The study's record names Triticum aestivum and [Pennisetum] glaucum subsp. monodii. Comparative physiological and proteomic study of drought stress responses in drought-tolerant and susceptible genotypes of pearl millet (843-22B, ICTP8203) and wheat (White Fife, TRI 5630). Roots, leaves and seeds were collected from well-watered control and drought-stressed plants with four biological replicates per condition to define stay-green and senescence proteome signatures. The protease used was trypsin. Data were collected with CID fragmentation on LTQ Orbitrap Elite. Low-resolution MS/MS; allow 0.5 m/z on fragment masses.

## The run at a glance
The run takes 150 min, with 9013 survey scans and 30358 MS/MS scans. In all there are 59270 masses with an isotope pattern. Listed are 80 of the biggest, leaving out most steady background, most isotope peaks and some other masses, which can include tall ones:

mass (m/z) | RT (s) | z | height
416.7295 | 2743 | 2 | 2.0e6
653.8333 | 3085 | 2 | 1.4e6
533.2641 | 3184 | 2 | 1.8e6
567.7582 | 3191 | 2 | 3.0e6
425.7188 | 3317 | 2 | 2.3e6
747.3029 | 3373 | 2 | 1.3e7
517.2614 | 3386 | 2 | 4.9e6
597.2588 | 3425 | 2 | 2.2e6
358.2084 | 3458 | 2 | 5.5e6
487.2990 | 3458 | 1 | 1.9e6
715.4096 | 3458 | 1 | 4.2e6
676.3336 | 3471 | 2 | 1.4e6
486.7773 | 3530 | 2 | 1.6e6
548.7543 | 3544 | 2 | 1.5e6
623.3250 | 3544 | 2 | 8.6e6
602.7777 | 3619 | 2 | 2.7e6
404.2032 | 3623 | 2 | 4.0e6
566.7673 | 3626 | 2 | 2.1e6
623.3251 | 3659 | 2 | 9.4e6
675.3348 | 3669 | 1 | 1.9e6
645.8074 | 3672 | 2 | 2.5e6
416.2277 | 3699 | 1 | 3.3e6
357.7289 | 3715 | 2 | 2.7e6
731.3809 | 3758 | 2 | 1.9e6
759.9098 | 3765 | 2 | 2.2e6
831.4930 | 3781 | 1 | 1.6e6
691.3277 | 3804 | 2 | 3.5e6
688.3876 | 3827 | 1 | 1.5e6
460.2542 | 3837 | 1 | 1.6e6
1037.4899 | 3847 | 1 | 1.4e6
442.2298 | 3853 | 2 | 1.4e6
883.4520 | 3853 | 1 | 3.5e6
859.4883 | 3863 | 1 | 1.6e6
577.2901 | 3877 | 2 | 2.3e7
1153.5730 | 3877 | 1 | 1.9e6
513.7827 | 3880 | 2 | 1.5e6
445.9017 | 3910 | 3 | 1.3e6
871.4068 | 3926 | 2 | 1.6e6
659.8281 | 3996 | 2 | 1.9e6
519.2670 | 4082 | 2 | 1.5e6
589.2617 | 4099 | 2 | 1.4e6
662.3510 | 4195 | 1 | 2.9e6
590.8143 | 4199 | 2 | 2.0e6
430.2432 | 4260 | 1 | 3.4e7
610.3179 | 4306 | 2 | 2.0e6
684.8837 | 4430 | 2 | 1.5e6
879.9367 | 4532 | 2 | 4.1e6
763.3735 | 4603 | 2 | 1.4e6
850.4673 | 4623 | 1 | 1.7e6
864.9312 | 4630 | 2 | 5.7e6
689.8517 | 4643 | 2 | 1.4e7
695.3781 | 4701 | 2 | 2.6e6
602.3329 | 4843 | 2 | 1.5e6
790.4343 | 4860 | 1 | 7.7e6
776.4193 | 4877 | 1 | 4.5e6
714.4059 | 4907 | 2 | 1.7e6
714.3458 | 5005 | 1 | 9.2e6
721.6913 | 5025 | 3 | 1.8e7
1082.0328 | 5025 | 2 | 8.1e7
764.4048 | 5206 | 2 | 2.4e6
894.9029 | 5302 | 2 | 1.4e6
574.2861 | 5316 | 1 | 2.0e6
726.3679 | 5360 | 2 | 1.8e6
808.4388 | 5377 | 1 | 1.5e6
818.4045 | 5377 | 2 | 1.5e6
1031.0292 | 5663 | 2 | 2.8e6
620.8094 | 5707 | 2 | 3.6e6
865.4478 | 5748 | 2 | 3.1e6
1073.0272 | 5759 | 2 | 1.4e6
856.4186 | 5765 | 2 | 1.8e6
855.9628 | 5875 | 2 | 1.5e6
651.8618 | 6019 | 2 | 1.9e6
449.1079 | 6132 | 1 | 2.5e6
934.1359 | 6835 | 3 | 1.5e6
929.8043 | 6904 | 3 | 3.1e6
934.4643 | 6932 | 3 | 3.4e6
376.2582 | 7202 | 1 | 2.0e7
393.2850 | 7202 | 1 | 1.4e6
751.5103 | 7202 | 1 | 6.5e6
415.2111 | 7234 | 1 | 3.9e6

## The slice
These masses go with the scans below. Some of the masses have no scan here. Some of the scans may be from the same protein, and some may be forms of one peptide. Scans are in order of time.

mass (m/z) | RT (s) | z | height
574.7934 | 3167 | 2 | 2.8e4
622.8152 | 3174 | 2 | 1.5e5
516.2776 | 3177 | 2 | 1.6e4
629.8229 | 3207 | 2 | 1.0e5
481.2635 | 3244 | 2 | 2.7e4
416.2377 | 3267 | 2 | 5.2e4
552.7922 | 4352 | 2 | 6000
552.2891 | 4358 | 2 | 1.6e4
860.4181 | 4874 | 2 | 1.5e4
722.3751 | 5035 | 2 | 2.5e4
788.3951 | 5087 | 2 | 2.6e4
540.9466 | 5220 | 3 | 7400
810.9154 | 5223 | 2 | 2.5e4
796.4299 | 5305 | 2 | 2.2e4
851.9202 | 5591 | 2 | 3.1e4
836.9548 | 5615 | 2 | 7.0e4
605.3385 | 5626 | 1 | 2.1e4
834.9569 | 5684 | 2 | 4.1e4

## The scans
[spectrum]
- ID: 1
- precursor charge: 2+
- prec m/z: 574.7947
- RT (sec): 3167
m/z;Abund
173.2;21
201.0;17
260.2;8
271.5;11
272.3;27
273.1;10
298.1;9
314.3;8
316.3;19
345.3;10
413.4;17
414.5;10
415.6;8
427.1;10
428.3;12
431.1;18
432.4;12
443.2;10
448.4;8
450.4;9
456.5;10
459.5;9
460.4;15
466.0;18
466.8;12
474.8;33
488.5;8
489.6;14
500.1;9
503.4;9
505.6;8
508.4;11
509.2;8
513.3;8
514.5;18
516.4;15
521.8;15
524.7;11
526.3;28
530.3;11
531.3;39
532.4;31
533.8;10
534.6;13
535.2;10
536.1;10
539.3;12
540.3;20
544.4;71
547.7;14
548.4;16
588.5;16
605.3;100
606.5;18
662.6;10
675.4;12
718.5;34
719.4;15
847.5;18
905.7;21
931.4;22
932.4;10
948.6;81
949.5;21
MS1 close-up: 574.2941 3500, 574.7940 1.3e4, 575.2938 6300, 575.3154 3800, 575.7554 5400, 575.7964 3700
Interpreted peaks: [(548.4, "y4"), (605.3, "y5 +G"), (718.5, "y6 +I"), (847.5, "y7 +E"), (948.6, "y8 +T"), (474.8, "y8 2+"), (544.4, "b5"), (530.3, "y4-H2O"), (531.3, "y4-NH3"), (413.4, "b4-H2O"), (526.3, "b5-H2O"), (173.2, "a2"), (606.5, "y5 13C"), (719.4, "y6 13C"), (949.5, "y8 13C")]
Shortlist:
1. TVTEIGDDK[+43.0058]K - 65%
2. TVTEIGDDKK[+43.0058] - 25%
The site of the modification is ambiguous.

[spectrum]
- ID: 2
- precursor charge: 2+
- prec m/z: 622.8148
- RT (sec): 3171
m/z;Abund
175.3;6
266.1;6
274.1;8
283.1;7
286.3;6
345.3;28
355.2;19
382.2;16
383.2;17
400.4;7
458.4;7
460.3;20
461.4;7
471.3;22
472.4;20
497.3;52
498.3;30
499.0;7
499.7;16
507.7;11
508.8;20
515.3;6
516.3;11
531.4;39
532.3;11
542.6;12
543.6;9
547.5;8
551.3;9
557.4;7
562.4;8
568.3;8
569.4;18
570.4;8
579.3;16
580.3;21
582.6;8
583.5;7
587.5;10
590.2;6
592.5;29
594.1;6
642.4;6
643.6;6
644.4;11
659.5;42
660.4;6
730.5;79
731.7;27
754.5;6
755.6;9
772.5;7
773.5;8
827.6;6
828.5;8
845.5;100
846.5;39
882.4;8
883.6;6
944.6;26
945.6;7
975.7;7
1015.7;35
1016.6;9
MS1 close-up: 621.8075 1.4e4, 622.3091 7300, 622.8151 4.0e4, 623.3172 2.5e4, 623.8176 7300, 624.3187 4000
Interpreted peaks: [(175.3, "y1 +R"), (345.3, "y3 +AV"), (460.3, "y4 +D"), (531.4, "y5 +A"), (659.5, "y6 +Q"), (730.5, "y7 +A"), (845.5, "y8 +D"), (944.6, "y9 +V"), (1015.7, "y10 +A"), (400.4, "b4"), (515.3, "b5 +D"), (642.4, "y6-NH3"), (827.6, "y8-H2O"), (828.5, "y8-NH3"), (283.1, "b3-H2O"), (382.2, "b4-H2O"), (497.3, "b5-H2O"), (568.3, "b6-H2O"), (569.4, "b6-NH3"), (882.4, "b9-H2O"), (461.4, "y4 13C"), (532.3, "y5 13C"), (570.4, "b6-NH3 13C"), (660.4, "y6 13C"), (846.5, "y8 13C"), (945.6, "y9 13C"), (1016.6, "y10 13C")]
Shortlist:
1. QTAVDAQADAVR - 99%

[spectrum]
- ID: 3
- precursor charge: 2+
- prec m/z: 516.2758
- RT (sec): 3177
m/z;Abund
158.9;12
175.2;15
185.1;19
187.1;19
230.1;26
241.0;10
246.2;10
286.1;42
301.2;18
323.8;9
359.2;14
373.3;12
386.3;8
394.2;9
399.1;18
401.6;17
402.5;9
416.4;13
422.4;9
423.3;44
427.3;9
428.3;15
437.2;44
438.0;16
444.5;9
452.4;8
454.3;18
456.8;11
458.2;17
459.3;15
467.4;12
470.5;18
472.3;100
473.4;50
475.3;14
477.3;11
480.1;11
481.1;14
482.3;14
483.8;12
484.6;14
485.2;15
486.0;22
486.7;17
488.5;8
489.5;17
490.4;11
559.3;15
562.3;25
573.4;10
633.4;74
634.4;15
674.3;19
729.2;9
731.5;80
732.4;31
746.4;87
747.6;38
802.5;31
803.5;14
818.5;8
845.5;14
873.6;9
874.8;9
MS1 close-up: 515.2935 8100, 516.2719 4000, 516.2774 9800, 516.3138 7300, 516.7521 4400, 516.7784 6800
Interpreted peaks: [(175.2, "y1 +R"), (246.2, "y2 +A"), (359.2, "y3 +L"), (458.2, "y4 +V"), (559.3, "y5 +T"), (674.3, "y6 +D"), (731.5, "y7 +G"), (802.5, "y8 +A"), (873.6, "y9 +A"), (437.2, "y9 2+"), (158.9, "b2 +SA"), (230.1, "b3 +A"), (301.2, "b4 +A"), (732.4, "y7 13C"), (803.5, "y8 13C")]
Shortlist:
1. SAAAGDTVLAR - 99%

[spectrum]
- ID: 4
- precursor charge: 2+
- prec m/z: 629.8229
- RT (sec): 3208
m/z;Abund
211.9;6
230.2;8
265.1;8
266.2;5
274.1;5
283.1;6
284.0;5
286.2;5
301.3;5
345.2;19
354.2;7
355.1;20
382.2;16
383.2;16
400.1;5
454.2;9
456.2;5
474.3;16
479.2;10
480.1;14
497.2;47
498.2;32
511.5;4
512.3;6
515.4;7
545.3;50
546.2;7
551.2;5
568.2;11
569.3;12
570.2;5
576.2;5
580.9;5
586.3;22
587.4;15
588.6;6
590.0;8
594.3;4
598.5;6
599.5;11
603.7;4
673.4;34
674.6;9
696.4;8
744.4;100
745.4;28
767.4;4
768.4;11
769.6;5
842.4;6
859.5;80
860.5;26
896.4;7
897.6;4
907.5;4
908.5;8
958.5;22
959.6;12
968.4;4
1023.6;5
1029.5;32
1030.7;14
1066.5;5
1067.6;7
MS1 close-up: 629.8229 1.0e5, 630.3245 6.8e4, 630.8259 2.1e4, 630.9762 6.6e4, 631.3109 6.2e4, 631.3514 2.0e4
Interpreted peaks: [(274.1, "y2 +VR"), (345.2, "y3 +A"), (474.3, "y4 +E"), (545.3, "y5 +A"), (673.4, "y6 +Q"), (744.4, "y7 +A"), (859.5, "y8 +D"), (958.5, "y9 +V"), (480.1, "y9 2+"), (1029.5, "y10 +A"), (230.2, "b2 +QT"), (301.3, "b3 +A"), (586.3, "b6 +VDA"), (842.4, "y8-NH3"), (283.1, "b3-H2O"), (382.2, "b4-H2O"), (383.2, "b4-NH3"), (497.2, "b5-H2O"), (568.2, "b6-H2O"), (569.3, "b6-NH3"), (696.4, "b7-H2O"), (767.4, "b8-H2O"), (768.4, "b8-NH3"), (896.4, "b9-H2O"), (968.4, "b10-NH3"), (1066.5, "b11-H2O"), (546.2, "y5 13C"), (570.2, "b6-NH3 13C"), (674.6, "y6 13C"), (745.4, "y7 13C"), (769.6, "b8-NH3 13C"), (860.5, "y8 13C"), (897.6, "b9-H2O 13C"), (959.6, "y9 13C"), (1030.7, "y10 13C")]
Shortlist:
1. QTAVDAQAEAVR - 99%

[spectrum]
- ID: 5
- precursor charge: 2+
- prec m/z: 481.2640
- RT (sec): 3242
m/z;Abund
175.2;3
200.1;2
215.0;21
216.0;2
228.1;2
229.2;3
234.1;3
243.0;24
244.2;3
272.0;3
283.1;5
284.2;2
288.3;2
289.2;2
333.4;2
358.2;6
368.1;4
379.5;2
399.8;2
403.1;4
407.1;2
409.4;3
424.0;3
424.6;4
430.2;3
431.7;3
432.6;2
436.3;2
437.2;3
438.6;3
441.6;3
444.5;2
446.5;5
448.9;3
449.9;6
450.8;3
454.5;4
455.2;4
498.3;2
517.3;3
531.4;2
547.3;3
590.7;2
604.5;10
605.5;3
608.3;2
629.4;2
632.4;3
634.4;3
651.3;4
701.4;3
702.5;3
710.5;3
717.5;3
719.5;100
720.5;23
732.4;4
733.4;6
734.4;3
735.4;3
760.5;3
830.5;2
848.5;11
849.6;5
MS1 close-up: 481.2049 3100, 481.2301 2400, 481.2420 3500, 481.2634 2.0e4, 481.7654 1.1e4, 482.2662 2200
Interpreted peaks: [(333.4, "y3 +VSK"), (446.5, "y4 +I"), (547.3, "y5 +T"), (604.5, "y6 +G"), (719.5, "y7 +D"), (848.5, "y8 +E"), (243.0, "b2 +LE"), (358.2, "b3 +D"), (629.4, "b6 +GTI"), (701.4, "y7-H2O"), (830.5, "y8-H2O"), (498.3, "b5-H2O"), (710.5, "b7-H2O"), (215.0, "y4-H2O 2+ or a2"), (605.5, "y6 13C"), (720.5, "y7 13C"), (849.6, "y8 13C")]
Shortlist:
1. LEDGTIVSK - 99%

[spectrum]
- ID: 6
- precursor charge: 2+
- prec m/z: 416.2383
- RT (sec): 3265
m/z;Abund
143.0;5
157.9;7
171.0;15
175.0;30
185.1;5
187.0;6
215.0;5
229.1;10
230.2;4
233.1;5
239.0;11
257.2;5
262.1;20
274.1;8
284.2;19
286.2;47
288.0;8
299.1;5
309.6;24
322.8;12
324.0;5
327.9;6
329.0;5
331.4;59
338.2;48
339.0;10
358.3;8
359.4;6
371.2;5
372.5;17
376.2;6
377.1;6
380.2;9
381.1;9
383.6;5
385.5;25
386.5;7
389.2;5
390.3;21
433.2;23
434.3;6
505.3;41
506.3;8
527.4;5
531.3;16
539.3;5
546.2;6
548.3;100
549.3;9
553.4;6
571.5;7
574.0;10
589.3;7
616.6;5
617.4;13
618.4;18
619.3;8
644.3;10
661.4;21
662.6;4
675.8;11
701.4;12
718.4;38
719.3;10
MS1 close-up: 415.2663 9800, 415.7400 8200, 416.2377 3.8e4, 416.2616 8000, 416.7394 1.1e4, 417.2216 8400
Interpreted peaks: [(175.0, "y1 +R"), (262.1, "y2 +S"), (433.2, "y3 +K[+43.0058]"), (548.3, "y4 +D"), (661.4, "y5 +I"), (331.4, "y5 2+"), (718.4, "y6 +G"), (171.0, "b2 +LG"), (284.2, "b3 +I"), (286.2, "b5 2+ +DK[+43.0058]"), (644.3, "y5-NH3"), (701.4, "y6-NH3"), (381.1, "b4-H2O"), (553.4, "b5-NH3"), (371.2, "a4"), (434.3, "y3 13C"), (549.3, "y4 13C"), (662.6, "y5 13C"), (719.3, "y6 13C")]
Shortlist:
1. LGIDK[+43.0058]SR - 85%
2. other - 15%

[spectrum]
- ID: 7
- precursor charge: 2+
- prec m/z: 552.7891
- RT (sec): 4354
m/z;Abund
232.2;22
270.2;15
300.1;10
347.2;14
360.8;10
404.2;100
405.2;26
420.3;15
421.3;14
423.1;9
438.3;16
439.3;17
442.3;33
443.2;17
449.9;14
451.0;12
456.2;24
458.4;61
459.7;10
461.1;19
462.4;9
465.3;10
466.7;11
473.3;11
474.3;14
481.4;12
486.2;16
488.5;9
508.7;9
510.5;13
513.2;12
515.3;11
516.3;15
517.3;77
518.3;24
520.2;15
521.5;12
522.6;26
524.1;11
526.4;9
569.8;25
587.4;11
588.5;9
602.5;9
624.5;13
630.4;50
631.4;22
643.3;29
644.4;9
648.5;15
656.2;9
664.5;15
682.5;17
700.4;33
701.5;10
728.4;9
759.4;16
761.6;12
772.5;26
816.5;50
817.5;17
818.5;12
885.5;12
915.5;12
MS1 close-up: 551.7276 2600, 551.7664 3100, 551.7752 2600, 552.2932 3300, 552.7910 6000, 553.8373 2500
Interpreted peaks: [(232.2, "y2 +GR"), (347.2, "y3 +D"), (404.2, "y4 +G"), (517.3, "y5 +L"), (630.4, "y6 +I"), (759.4, "y7 +E"), (816.5, "y8 +G"), (915.5, "y9 +V"), (458.4, "y9 2+"), (474.3, "b5"), (587.4, "b6 +I"), (700.4, "b7 +L"), (270.2, "b3-H2O"), (456.2, "b5-H2O"), (405.2, "y4 13C"), (518.3, "y5 13C"), (631.4, "y6 13C"), (701.5, "b7 13C"), (817.5, "y8 13C")]
Shortlist:
1. STVGEILGDGR via the M+1 peak - 99%

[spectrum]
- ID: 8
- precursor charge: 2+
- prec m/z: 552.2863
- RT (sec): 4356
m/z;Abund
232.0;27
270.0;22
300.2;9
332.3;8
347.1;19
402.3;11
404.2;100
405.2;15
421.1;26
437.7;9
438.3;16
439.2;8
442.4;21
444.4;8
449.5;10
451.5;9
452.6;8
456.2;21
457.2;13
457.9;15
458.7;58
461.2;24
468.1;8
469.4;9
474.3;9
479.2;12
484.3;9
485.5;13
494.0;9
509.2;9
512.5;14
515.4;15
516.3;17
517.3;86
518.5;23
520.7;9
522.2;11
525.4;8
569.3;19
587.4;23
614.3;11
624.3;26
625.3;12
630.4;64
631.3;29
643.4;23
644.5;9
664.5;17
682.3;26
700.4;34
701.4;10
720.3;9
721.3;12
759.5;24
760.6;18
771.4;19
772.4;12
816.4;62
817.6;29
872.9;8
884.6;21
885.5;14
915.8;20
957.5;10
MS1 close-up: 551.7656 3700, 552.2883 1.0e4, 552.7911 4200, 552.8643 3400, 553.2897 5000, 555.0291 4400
Interpreted peaks: [(232.0, "y2 +GR"), (347.1, "y3 +D"), (404.2, "y4 +G"), (517.3, "y5 +L"), (630.4, "y6 +I"), (759.5, "y7 +E"), (816.4, "y8 +G"), (458.7, "y9 2+ +V"), (474.3, "b5"), (587.4, "b6 +I"), (700.4, "b7 +L"), (456.2, "b5-H2O"), (569.3, "b6-H2O"), (405.2, "y4 13C"), (518.5, "y5 13C"), (631.3, "y6 13C"), (701.4, "b7 13C")]
Shortlist:
1. STVGEILGDGR - 99%

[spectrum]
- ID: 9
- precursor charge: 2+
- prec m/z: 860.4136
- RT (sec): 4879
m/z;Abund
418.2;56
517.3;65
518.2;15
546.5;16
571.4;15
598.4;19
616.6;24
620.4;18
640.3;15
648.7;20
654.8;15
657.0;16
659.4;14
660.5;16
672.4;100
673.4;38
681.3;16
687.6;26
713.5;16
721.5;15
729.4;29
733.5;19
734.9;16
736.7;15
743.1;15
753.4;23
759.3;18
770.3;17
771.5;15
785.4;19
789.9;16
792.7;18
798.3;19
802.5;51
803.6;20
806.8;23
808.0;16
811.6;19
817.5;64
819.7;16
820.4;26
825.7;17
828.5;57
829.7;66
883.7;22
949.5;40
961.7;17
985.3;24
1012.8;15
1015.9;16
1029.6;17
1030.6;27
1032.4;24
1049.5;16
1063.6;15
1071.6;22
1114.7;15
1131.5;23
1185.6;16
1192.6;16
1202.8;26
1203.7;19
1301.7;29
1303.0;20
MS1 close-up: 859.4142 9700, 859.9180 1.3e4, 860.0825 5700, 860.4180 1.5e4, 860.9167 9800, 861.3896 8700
Interpreted peaks: [(418.2, "y4"), (517.3, "y5 +V"), (616.6, "y6 +V"), (687.6, "y7 +A"), (802.5, "y8 +D"), (949.5, "y9 +M[+15.9949]"), (770.3, "b7"), (1032.4, "b9 +M[+15.9949]D"), (1202.8, "b11 +AV"), (1301.7, "b12 +V"), (598.4, "y6-H2O"), (785.4, "y8-NH3"), (518.2, "y5 13C"), (1203.7, "b11 13C")]
Shortlist:
1. LVADEELM[+15.9949]DAVVGEGR via the M+1 peak - 90%

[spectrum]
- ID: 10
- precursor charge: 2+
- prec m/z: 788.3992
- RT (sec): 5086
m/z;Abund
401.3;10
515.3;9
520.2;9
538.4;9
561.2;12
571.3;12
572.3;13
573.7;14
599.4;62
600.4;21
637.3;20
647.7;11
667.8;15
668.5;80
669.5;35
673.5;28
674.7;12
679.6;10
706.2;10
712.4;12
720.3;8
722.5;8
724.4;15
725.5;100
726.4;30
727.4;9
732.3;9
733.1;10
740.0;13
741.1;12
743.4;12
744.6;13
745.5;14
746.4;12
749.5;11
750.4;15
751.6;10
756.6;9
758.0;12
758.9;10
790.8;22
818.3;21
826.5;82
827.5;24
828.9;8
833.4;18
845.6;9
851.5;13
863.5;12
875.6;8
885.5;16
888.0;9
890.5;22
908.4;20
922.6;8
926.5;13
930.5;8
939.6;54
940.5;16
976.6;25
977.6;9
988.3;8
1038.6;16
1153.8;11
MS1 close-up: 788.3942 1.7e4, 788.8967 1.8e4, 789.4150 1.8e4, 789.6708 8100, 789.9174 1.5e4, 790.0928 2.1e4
Interpreted peaks: [(571.3, "y5"), (668.5, "y6 +P"), (725.5, "y7 +G"), (826.5, "y8 +T"), (939.6, "y9 +L"), (1038.6, "y10 +V"), (1153.8, "y11 +D"), (538.4, "b5"), (637.3, "b6 +V"), (750.4, "b7 +L"), (851.5, "b8 +T"), (908.4, "b9 +G"), (922.6, "y9-NH3"), (520.2, "b5-H2O"), (833.4, "b8-H2O"), (890.5, "b9-H2O"), (722.5, "a7"), (669.5, "y6 13C"), (726.4, "y7 13C"), (827.5, "y8 13C"), (940.5, "y9 13C")]
Shortlist:
1. MGYADVLTGPPGEIR - 99%

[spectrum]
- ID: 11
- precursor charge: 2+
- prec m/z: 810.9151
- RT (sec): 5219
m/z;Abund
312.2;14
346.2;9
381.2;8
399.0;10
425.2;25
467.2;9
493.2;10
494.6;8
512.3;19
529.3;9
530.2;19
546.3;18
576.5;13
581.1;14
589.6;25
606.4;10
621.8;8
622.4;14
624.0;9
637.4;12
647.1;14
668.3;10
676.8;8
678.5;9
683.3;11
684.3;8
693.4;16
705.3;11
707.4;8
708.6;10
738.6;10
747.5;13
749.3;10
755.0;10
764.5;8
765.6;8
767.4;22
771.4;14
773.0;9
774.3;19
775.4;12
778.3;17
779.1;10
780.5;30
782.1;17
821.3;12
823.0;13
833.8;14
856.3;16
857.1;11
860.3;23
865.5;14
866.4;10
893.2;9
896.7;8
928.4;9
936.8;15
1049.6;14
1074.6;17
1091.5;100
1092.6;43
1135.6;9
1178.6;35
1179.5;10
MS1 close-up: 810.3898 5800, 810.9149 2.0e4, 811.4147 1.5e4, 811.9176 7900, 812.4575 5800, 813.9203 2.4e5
Interpreted peaks: [(346.2, "y2 +K[+43.0058]R"), (493.2, "y3 +F"), (622.4, "y4 +E"), (693.4, "y5 +A"), (764.5, "y6 +A"), (865.5, "y7 +T"), (1091.5, "y9 +PE"), (1178.6, "y10 +S"), (530.2, "b5"), (928.4, "b9"), (312.2, "b3-H2O"), (425.2, "b4-H2O"), (512.3, "b5-H2O"), (866.4, "y7 13C"), (1092.6, "y9 13C"), (1179.5, "y10 13C")]
Shortlist:
1. DLTLSPETAAEFK[+43.0058]R - 90%

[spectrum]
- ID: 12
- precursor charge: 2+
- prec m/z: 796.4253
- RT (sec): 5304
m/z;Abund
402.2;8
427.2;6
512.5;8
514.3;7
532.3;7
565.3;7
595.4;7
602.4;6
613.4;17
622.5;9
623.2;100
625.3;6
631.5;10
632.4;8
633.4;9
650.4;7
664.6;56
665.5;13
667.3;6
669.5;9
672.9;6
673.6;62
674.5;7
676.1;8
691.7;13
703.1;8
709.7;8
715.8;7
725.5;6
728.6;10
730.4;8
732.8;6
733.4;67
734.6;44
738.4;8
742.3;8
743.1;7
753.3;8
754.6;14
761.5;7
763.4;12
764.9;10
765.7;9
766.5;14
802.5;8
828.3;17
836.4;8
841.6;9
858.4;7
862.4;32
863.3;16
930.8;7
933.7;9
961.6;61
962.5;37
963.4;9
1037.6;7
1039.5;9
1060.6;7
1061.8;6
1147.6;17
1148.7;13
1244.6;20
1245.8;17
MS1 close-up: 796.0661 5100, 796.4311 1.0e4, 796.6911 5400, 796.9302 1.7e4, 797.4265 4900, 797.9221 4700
Interpreted peaks: [(402.2, "y4"), (733.4, "y7 +PSF"), (862.4, "y8 +E"), (961.6, "y9 +V"), (1060.6, "y10 +V"), (1147.6, "y11 +S"), (1244.6, "y12 +P"), (623.2, "y12 2+"), (673.6, "y13 2+ +T"), (730.4, "b7"), (565.3, "y11-H2O 2+"), (664.6, "y13-H2O 2+"), (427.2, "b4-H2O"), (514.3, "b5-H2O"), (613.4, "b6-H2O"), (841.6, "b8-H2O"), (863.3, "y8 13C"), (962.5, "y9 13C"), (1061.8, "y10 13C"), (1148.7, "y11 13C"), (1245.8, "y12 13C")]
Shortlist:
1. VFTPSVVEPSFGLGR - 50%
2. VFTPSVVEPSFGIGR - 50%
These differ only by I and L, which have the same mass.

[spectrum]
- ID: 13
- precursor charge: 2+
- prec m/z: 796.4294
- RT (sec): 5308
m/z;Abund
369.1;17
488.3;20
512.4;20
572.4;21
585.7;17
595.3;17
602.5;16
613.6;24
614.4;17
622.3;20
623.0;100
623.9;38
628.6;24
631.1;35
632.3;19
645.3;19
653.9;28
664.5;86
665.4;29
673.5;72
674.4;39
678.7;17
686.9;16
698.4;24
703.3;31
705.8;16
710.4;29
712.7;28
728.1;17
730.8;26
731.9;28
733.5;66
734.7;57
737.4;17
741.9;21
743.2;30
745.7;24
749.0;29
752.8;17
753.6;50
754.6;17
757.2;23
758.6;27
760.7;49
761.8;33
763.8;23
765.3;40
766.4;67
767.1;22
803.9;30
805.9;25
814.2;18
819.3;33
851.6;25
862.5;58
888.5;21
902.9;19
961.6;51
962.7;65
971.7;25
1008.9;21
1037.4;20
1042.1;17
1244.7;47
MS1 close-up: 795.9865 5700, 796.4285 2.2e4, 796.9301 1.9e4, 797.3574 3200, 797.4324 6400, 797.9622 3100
Interpreted peaks: [(733.5, "y7"), (862.5, "y8 +E"), (961.6, "y9 +V"), (1244.7, "y12 +PSV"), (623.0, "y12 2+"), (673.5, "y13 2+ +T")]
Shortlist:
1. VFTPSVVEPSFGLGR - 45%
2. VFTPSVVEPSFGIGR - 45%
These differ only by I and L, which have the same mass.

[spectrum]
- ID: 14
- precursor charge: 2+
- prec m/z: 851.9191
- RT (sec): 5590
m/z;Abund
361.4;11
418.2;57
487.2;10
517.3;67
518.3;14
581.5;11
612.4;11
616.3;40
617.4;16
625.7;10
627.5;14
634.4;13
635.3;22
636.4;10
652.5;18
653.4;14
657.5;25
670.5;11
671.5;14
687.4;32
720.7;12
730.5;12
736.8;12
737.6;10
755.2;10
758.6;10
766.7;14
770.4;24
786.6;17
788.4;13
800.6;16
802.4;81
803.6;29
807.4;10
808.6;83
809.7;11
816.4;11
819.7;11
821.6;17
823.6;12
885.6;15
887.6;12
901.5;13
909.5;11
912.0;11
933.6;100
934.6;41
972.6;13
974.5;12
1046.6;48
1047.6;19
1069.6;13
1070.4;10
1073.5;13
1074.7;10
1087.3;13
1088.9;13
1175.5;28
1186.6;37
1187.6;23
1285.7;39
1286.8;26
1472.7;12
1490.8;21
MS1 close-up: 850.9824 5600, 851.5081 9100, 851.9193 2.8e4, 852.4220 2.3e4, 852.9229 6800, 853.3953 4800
Interpreted peaks: [(418.2, "y4"), (517.3, "y5 +V"), (616.3, "y6 +V"), (687.4, "y7 +A"), (802.4, "y8 +D"), (933.6, "y9 +M"), (1046.6, "y10 +L"), (1490.8, "y14"), (770.4, "b7"), (901.5, "b8 +M"), (1186.6, "b11 +DAV"), (1285.7, "b12 +V"), (1472.7, "y14-H2O"), (1069.6, "b10-H2O"), (518.3, "y5 13C"), (617.4, "y6 13C"), (803.6, "y8 13C"), (934.6, "y9 13C"), (1047.6, "y10 13C"), (1070.4, "b10-H2O 13C"), (1187.6, "b11 13C"), (1286.8, "b12 13C")]
Shortlist:
1. LVADEELMDAVVGEGR - 99%

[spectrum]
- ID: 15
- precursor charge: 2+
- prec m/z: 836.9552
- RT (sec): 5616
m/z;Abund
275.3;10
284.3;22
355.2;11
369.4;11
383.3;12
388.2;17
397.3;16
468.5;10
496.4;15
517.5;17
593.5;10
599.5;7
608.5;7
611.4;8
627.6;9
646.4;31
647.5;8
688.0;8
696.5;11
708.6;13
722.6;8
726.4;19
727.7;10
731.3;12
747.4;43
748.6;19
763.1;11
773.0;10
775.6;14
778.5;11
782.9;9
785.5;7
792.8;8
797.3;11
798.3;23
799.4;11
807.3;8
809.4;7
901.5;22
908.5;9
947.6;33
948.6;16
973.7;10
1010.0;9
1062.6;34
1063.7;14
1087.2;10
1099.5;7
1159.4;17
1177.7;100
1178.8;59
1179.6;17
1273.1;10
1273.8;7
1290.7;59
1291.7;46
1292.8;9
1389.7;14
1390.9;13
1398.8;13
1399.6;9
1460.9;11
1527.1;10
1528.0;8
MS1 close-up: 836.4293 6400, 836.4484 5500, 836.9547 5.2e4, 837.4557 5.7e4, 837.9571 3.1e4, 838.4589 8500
Interpreted peaks: [(275.3, "y3 +GAK"), (388.2, "y4 +L"), (517.5, "y5 +E"), (646.4, "y6 +E"), (747.4, "y7 +T"), (947.6, "y9 +LS"), (1062.6, "y10 +D"), (1177.7, "y11 +D"), (1290.7, "y12 +L"), (1389.7, "y13 +V"), (1460.9, "y14 +A"), (284.3, "b3 +VLA"), (383.3, "b4 +V"), (496.4, "b5 +L"), (611.4, "b6 +D"), (726.4, "b7 +D"), (1398.8, "b13"), (1273.8, "y12-NH3"), (593.5, "b6-H2O"), (908.5, "b9-H2O"), (355.2, "a4"), (468.5, "a5"), (647.5, "y6 13C"), (748.6, "y7 13C"), (948.6, "y9 13C"), (1063.7, "y10 13C"), (1178.8, "y11 13C"), (1291.7, "y12 13C"), (1399.6, "b13 13C")]
Shortlist:
1. VLAVLDDLSTEELGAK - 99%

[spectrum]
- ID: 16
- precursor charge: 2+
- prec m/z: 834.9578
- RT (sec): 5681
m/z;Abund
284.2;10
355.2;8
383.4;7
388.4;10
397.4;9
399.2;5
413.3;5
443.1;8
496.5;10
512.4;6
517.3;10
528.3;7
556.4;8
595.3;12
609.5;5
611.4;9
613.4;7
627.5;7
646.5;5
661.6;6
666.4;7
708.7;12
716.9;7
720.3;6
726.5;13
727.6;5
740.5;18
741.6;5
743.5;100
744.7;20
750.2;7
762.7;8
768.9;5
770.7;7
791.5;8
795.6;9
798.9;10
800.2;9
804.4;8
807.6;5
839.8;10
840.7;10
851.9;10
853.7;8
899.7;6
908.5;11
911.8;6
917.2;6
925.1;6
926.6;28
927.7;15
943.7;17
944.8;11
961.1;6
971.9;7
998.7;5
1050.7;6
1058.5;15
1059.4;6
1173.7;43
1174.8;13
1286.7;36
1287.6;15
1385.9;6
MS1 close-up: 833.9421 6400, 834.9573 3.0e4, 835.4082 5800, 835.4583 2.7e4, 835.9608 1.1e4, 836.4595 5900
Interpreted peaks: [(388.4, "y4"), (517.3, "y5 +E"), (646.5, "y6 +E"), (743.5, "y7 +P"), (943.7, "y9 +LS"), (1058.5, "y10 +D"), (1173.7, "y11 +D"), (1286.7, "y12 +L"), (1385.9, "y13 +V"), (284.2, "b3 +VLA"), (383.4, "b4 +V"), (496.5, "b5 +L"), (611.4, "b6 +D"), (726.5, "b7 +D"), (839.8, "b8 +L"), (926.6, "b9 +S"), (708.7, "b7-H2O"), (908.5, "b9-H2O"), (355.2, "a4"), (727.6, "b7 13C"), (744.7, "y7 13C"), (927.7, "b9 13C"), (944.8, "y9 13C"), (1059.4, "y10 13C"), (1174.8, "y11 13C"), (1287.6, "y12 13C")]
Shortlist:
1. VLAVLDDLSPEELGAK - 99%

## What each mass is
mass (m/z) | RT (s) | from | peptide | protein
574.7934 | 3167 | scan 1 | TVTEIGDDK[+43.0058]K (site uncertain) | peptidylprolyl isomerase (A0A3B6RIA1)
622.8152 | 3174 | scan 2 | QTAVDAQADAVR | glycine--tRNA ligase (A0A3B6TJ13)
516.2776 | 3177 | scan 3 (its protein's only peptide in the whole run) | SAAAGDTVLAR | Thioesterase domain-containing protein (A0A9R1K835) (rests on one peptide)
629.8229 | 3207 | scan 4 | QTAVDAQAEAVR | a variant or close relative of glycine--tRNA ligase (A0A3B6TJ13)
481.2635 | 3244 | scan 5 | LEDGTIVSK | peptidylprolyl isomerase (A0A3B6RIA1)
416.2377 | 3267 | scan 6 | LGIDK[+43.0058]SR | glycine--tRNA ligase (A0A3B6TJ13)
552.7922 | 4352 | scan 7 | STVGEILGDGR via the M+1 peak | Acetyltransferase (A0A9R1E8P2)
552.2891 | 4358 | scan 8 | STVGEILGDGR | Acetyltransferase (A0A9R1E8P2)
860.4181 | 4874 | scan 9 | LVADEELM[+15.9949]DAVVGEGR via the M+1 peak | Acetyltransferase (A0A9R1E8P2)
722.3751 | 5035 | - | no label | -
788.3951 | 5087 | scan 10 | MGYADVLTGPPGEIR | Peroxidase (A0A9R1IUL3)
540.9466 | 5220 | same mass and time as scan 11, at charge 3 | DLTLSPETAAEFK[+43.0058]R | glycine--tRNA ligase (A0A3B6TJ13)
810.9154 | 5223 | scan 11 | DLTLSPETAAEFK[+43.0058]R | glycine--tRNA ligase (A0A3B6TJ13)
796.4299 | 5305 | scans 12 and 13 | VFTPSVVEPSFGLGR (I or L uncertain) | glycine--tRNA ligase (A0A3B6TJ13)
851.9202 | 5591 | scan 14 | LVADEELMDAVVGEGR | Acetyltransferase (A0A9R1E8P2)
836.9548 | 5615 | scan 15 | VLAVLDDLSTEELGAK | a variant or close relative of glycine--tRNA ligase (A0A3B6TJ13)
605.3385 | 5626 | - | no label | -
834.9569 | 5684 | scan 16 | VLAVLDDLSPEELGAK | glycine--tRNA ligase (A0A3B6TJ13)

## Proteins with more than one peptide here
- Scans 1 and 5: 2 peptides of peptidylprolyl isomerase (LOC123151655, A0A3B6RIA1, Triticum aestivum). These scans cover residues 187-195 and 266-275 of its 559 residues.
- Scans 2, 4, 6, 11, 12, 13, 15 and 16: 7 peptides of glycine--tRNA ligase (LOC123170395, A0A3B6TJ13, Triticum aestivum) or of its close relatives.
- Scans 7, 8, 9 and 14: 2 peptides of Acetyltransferase (CFC21_020977, A0A9R1E8P2, Triticum aestivum). These scans cover residues 334-344 and 452-467 of its 473 residues.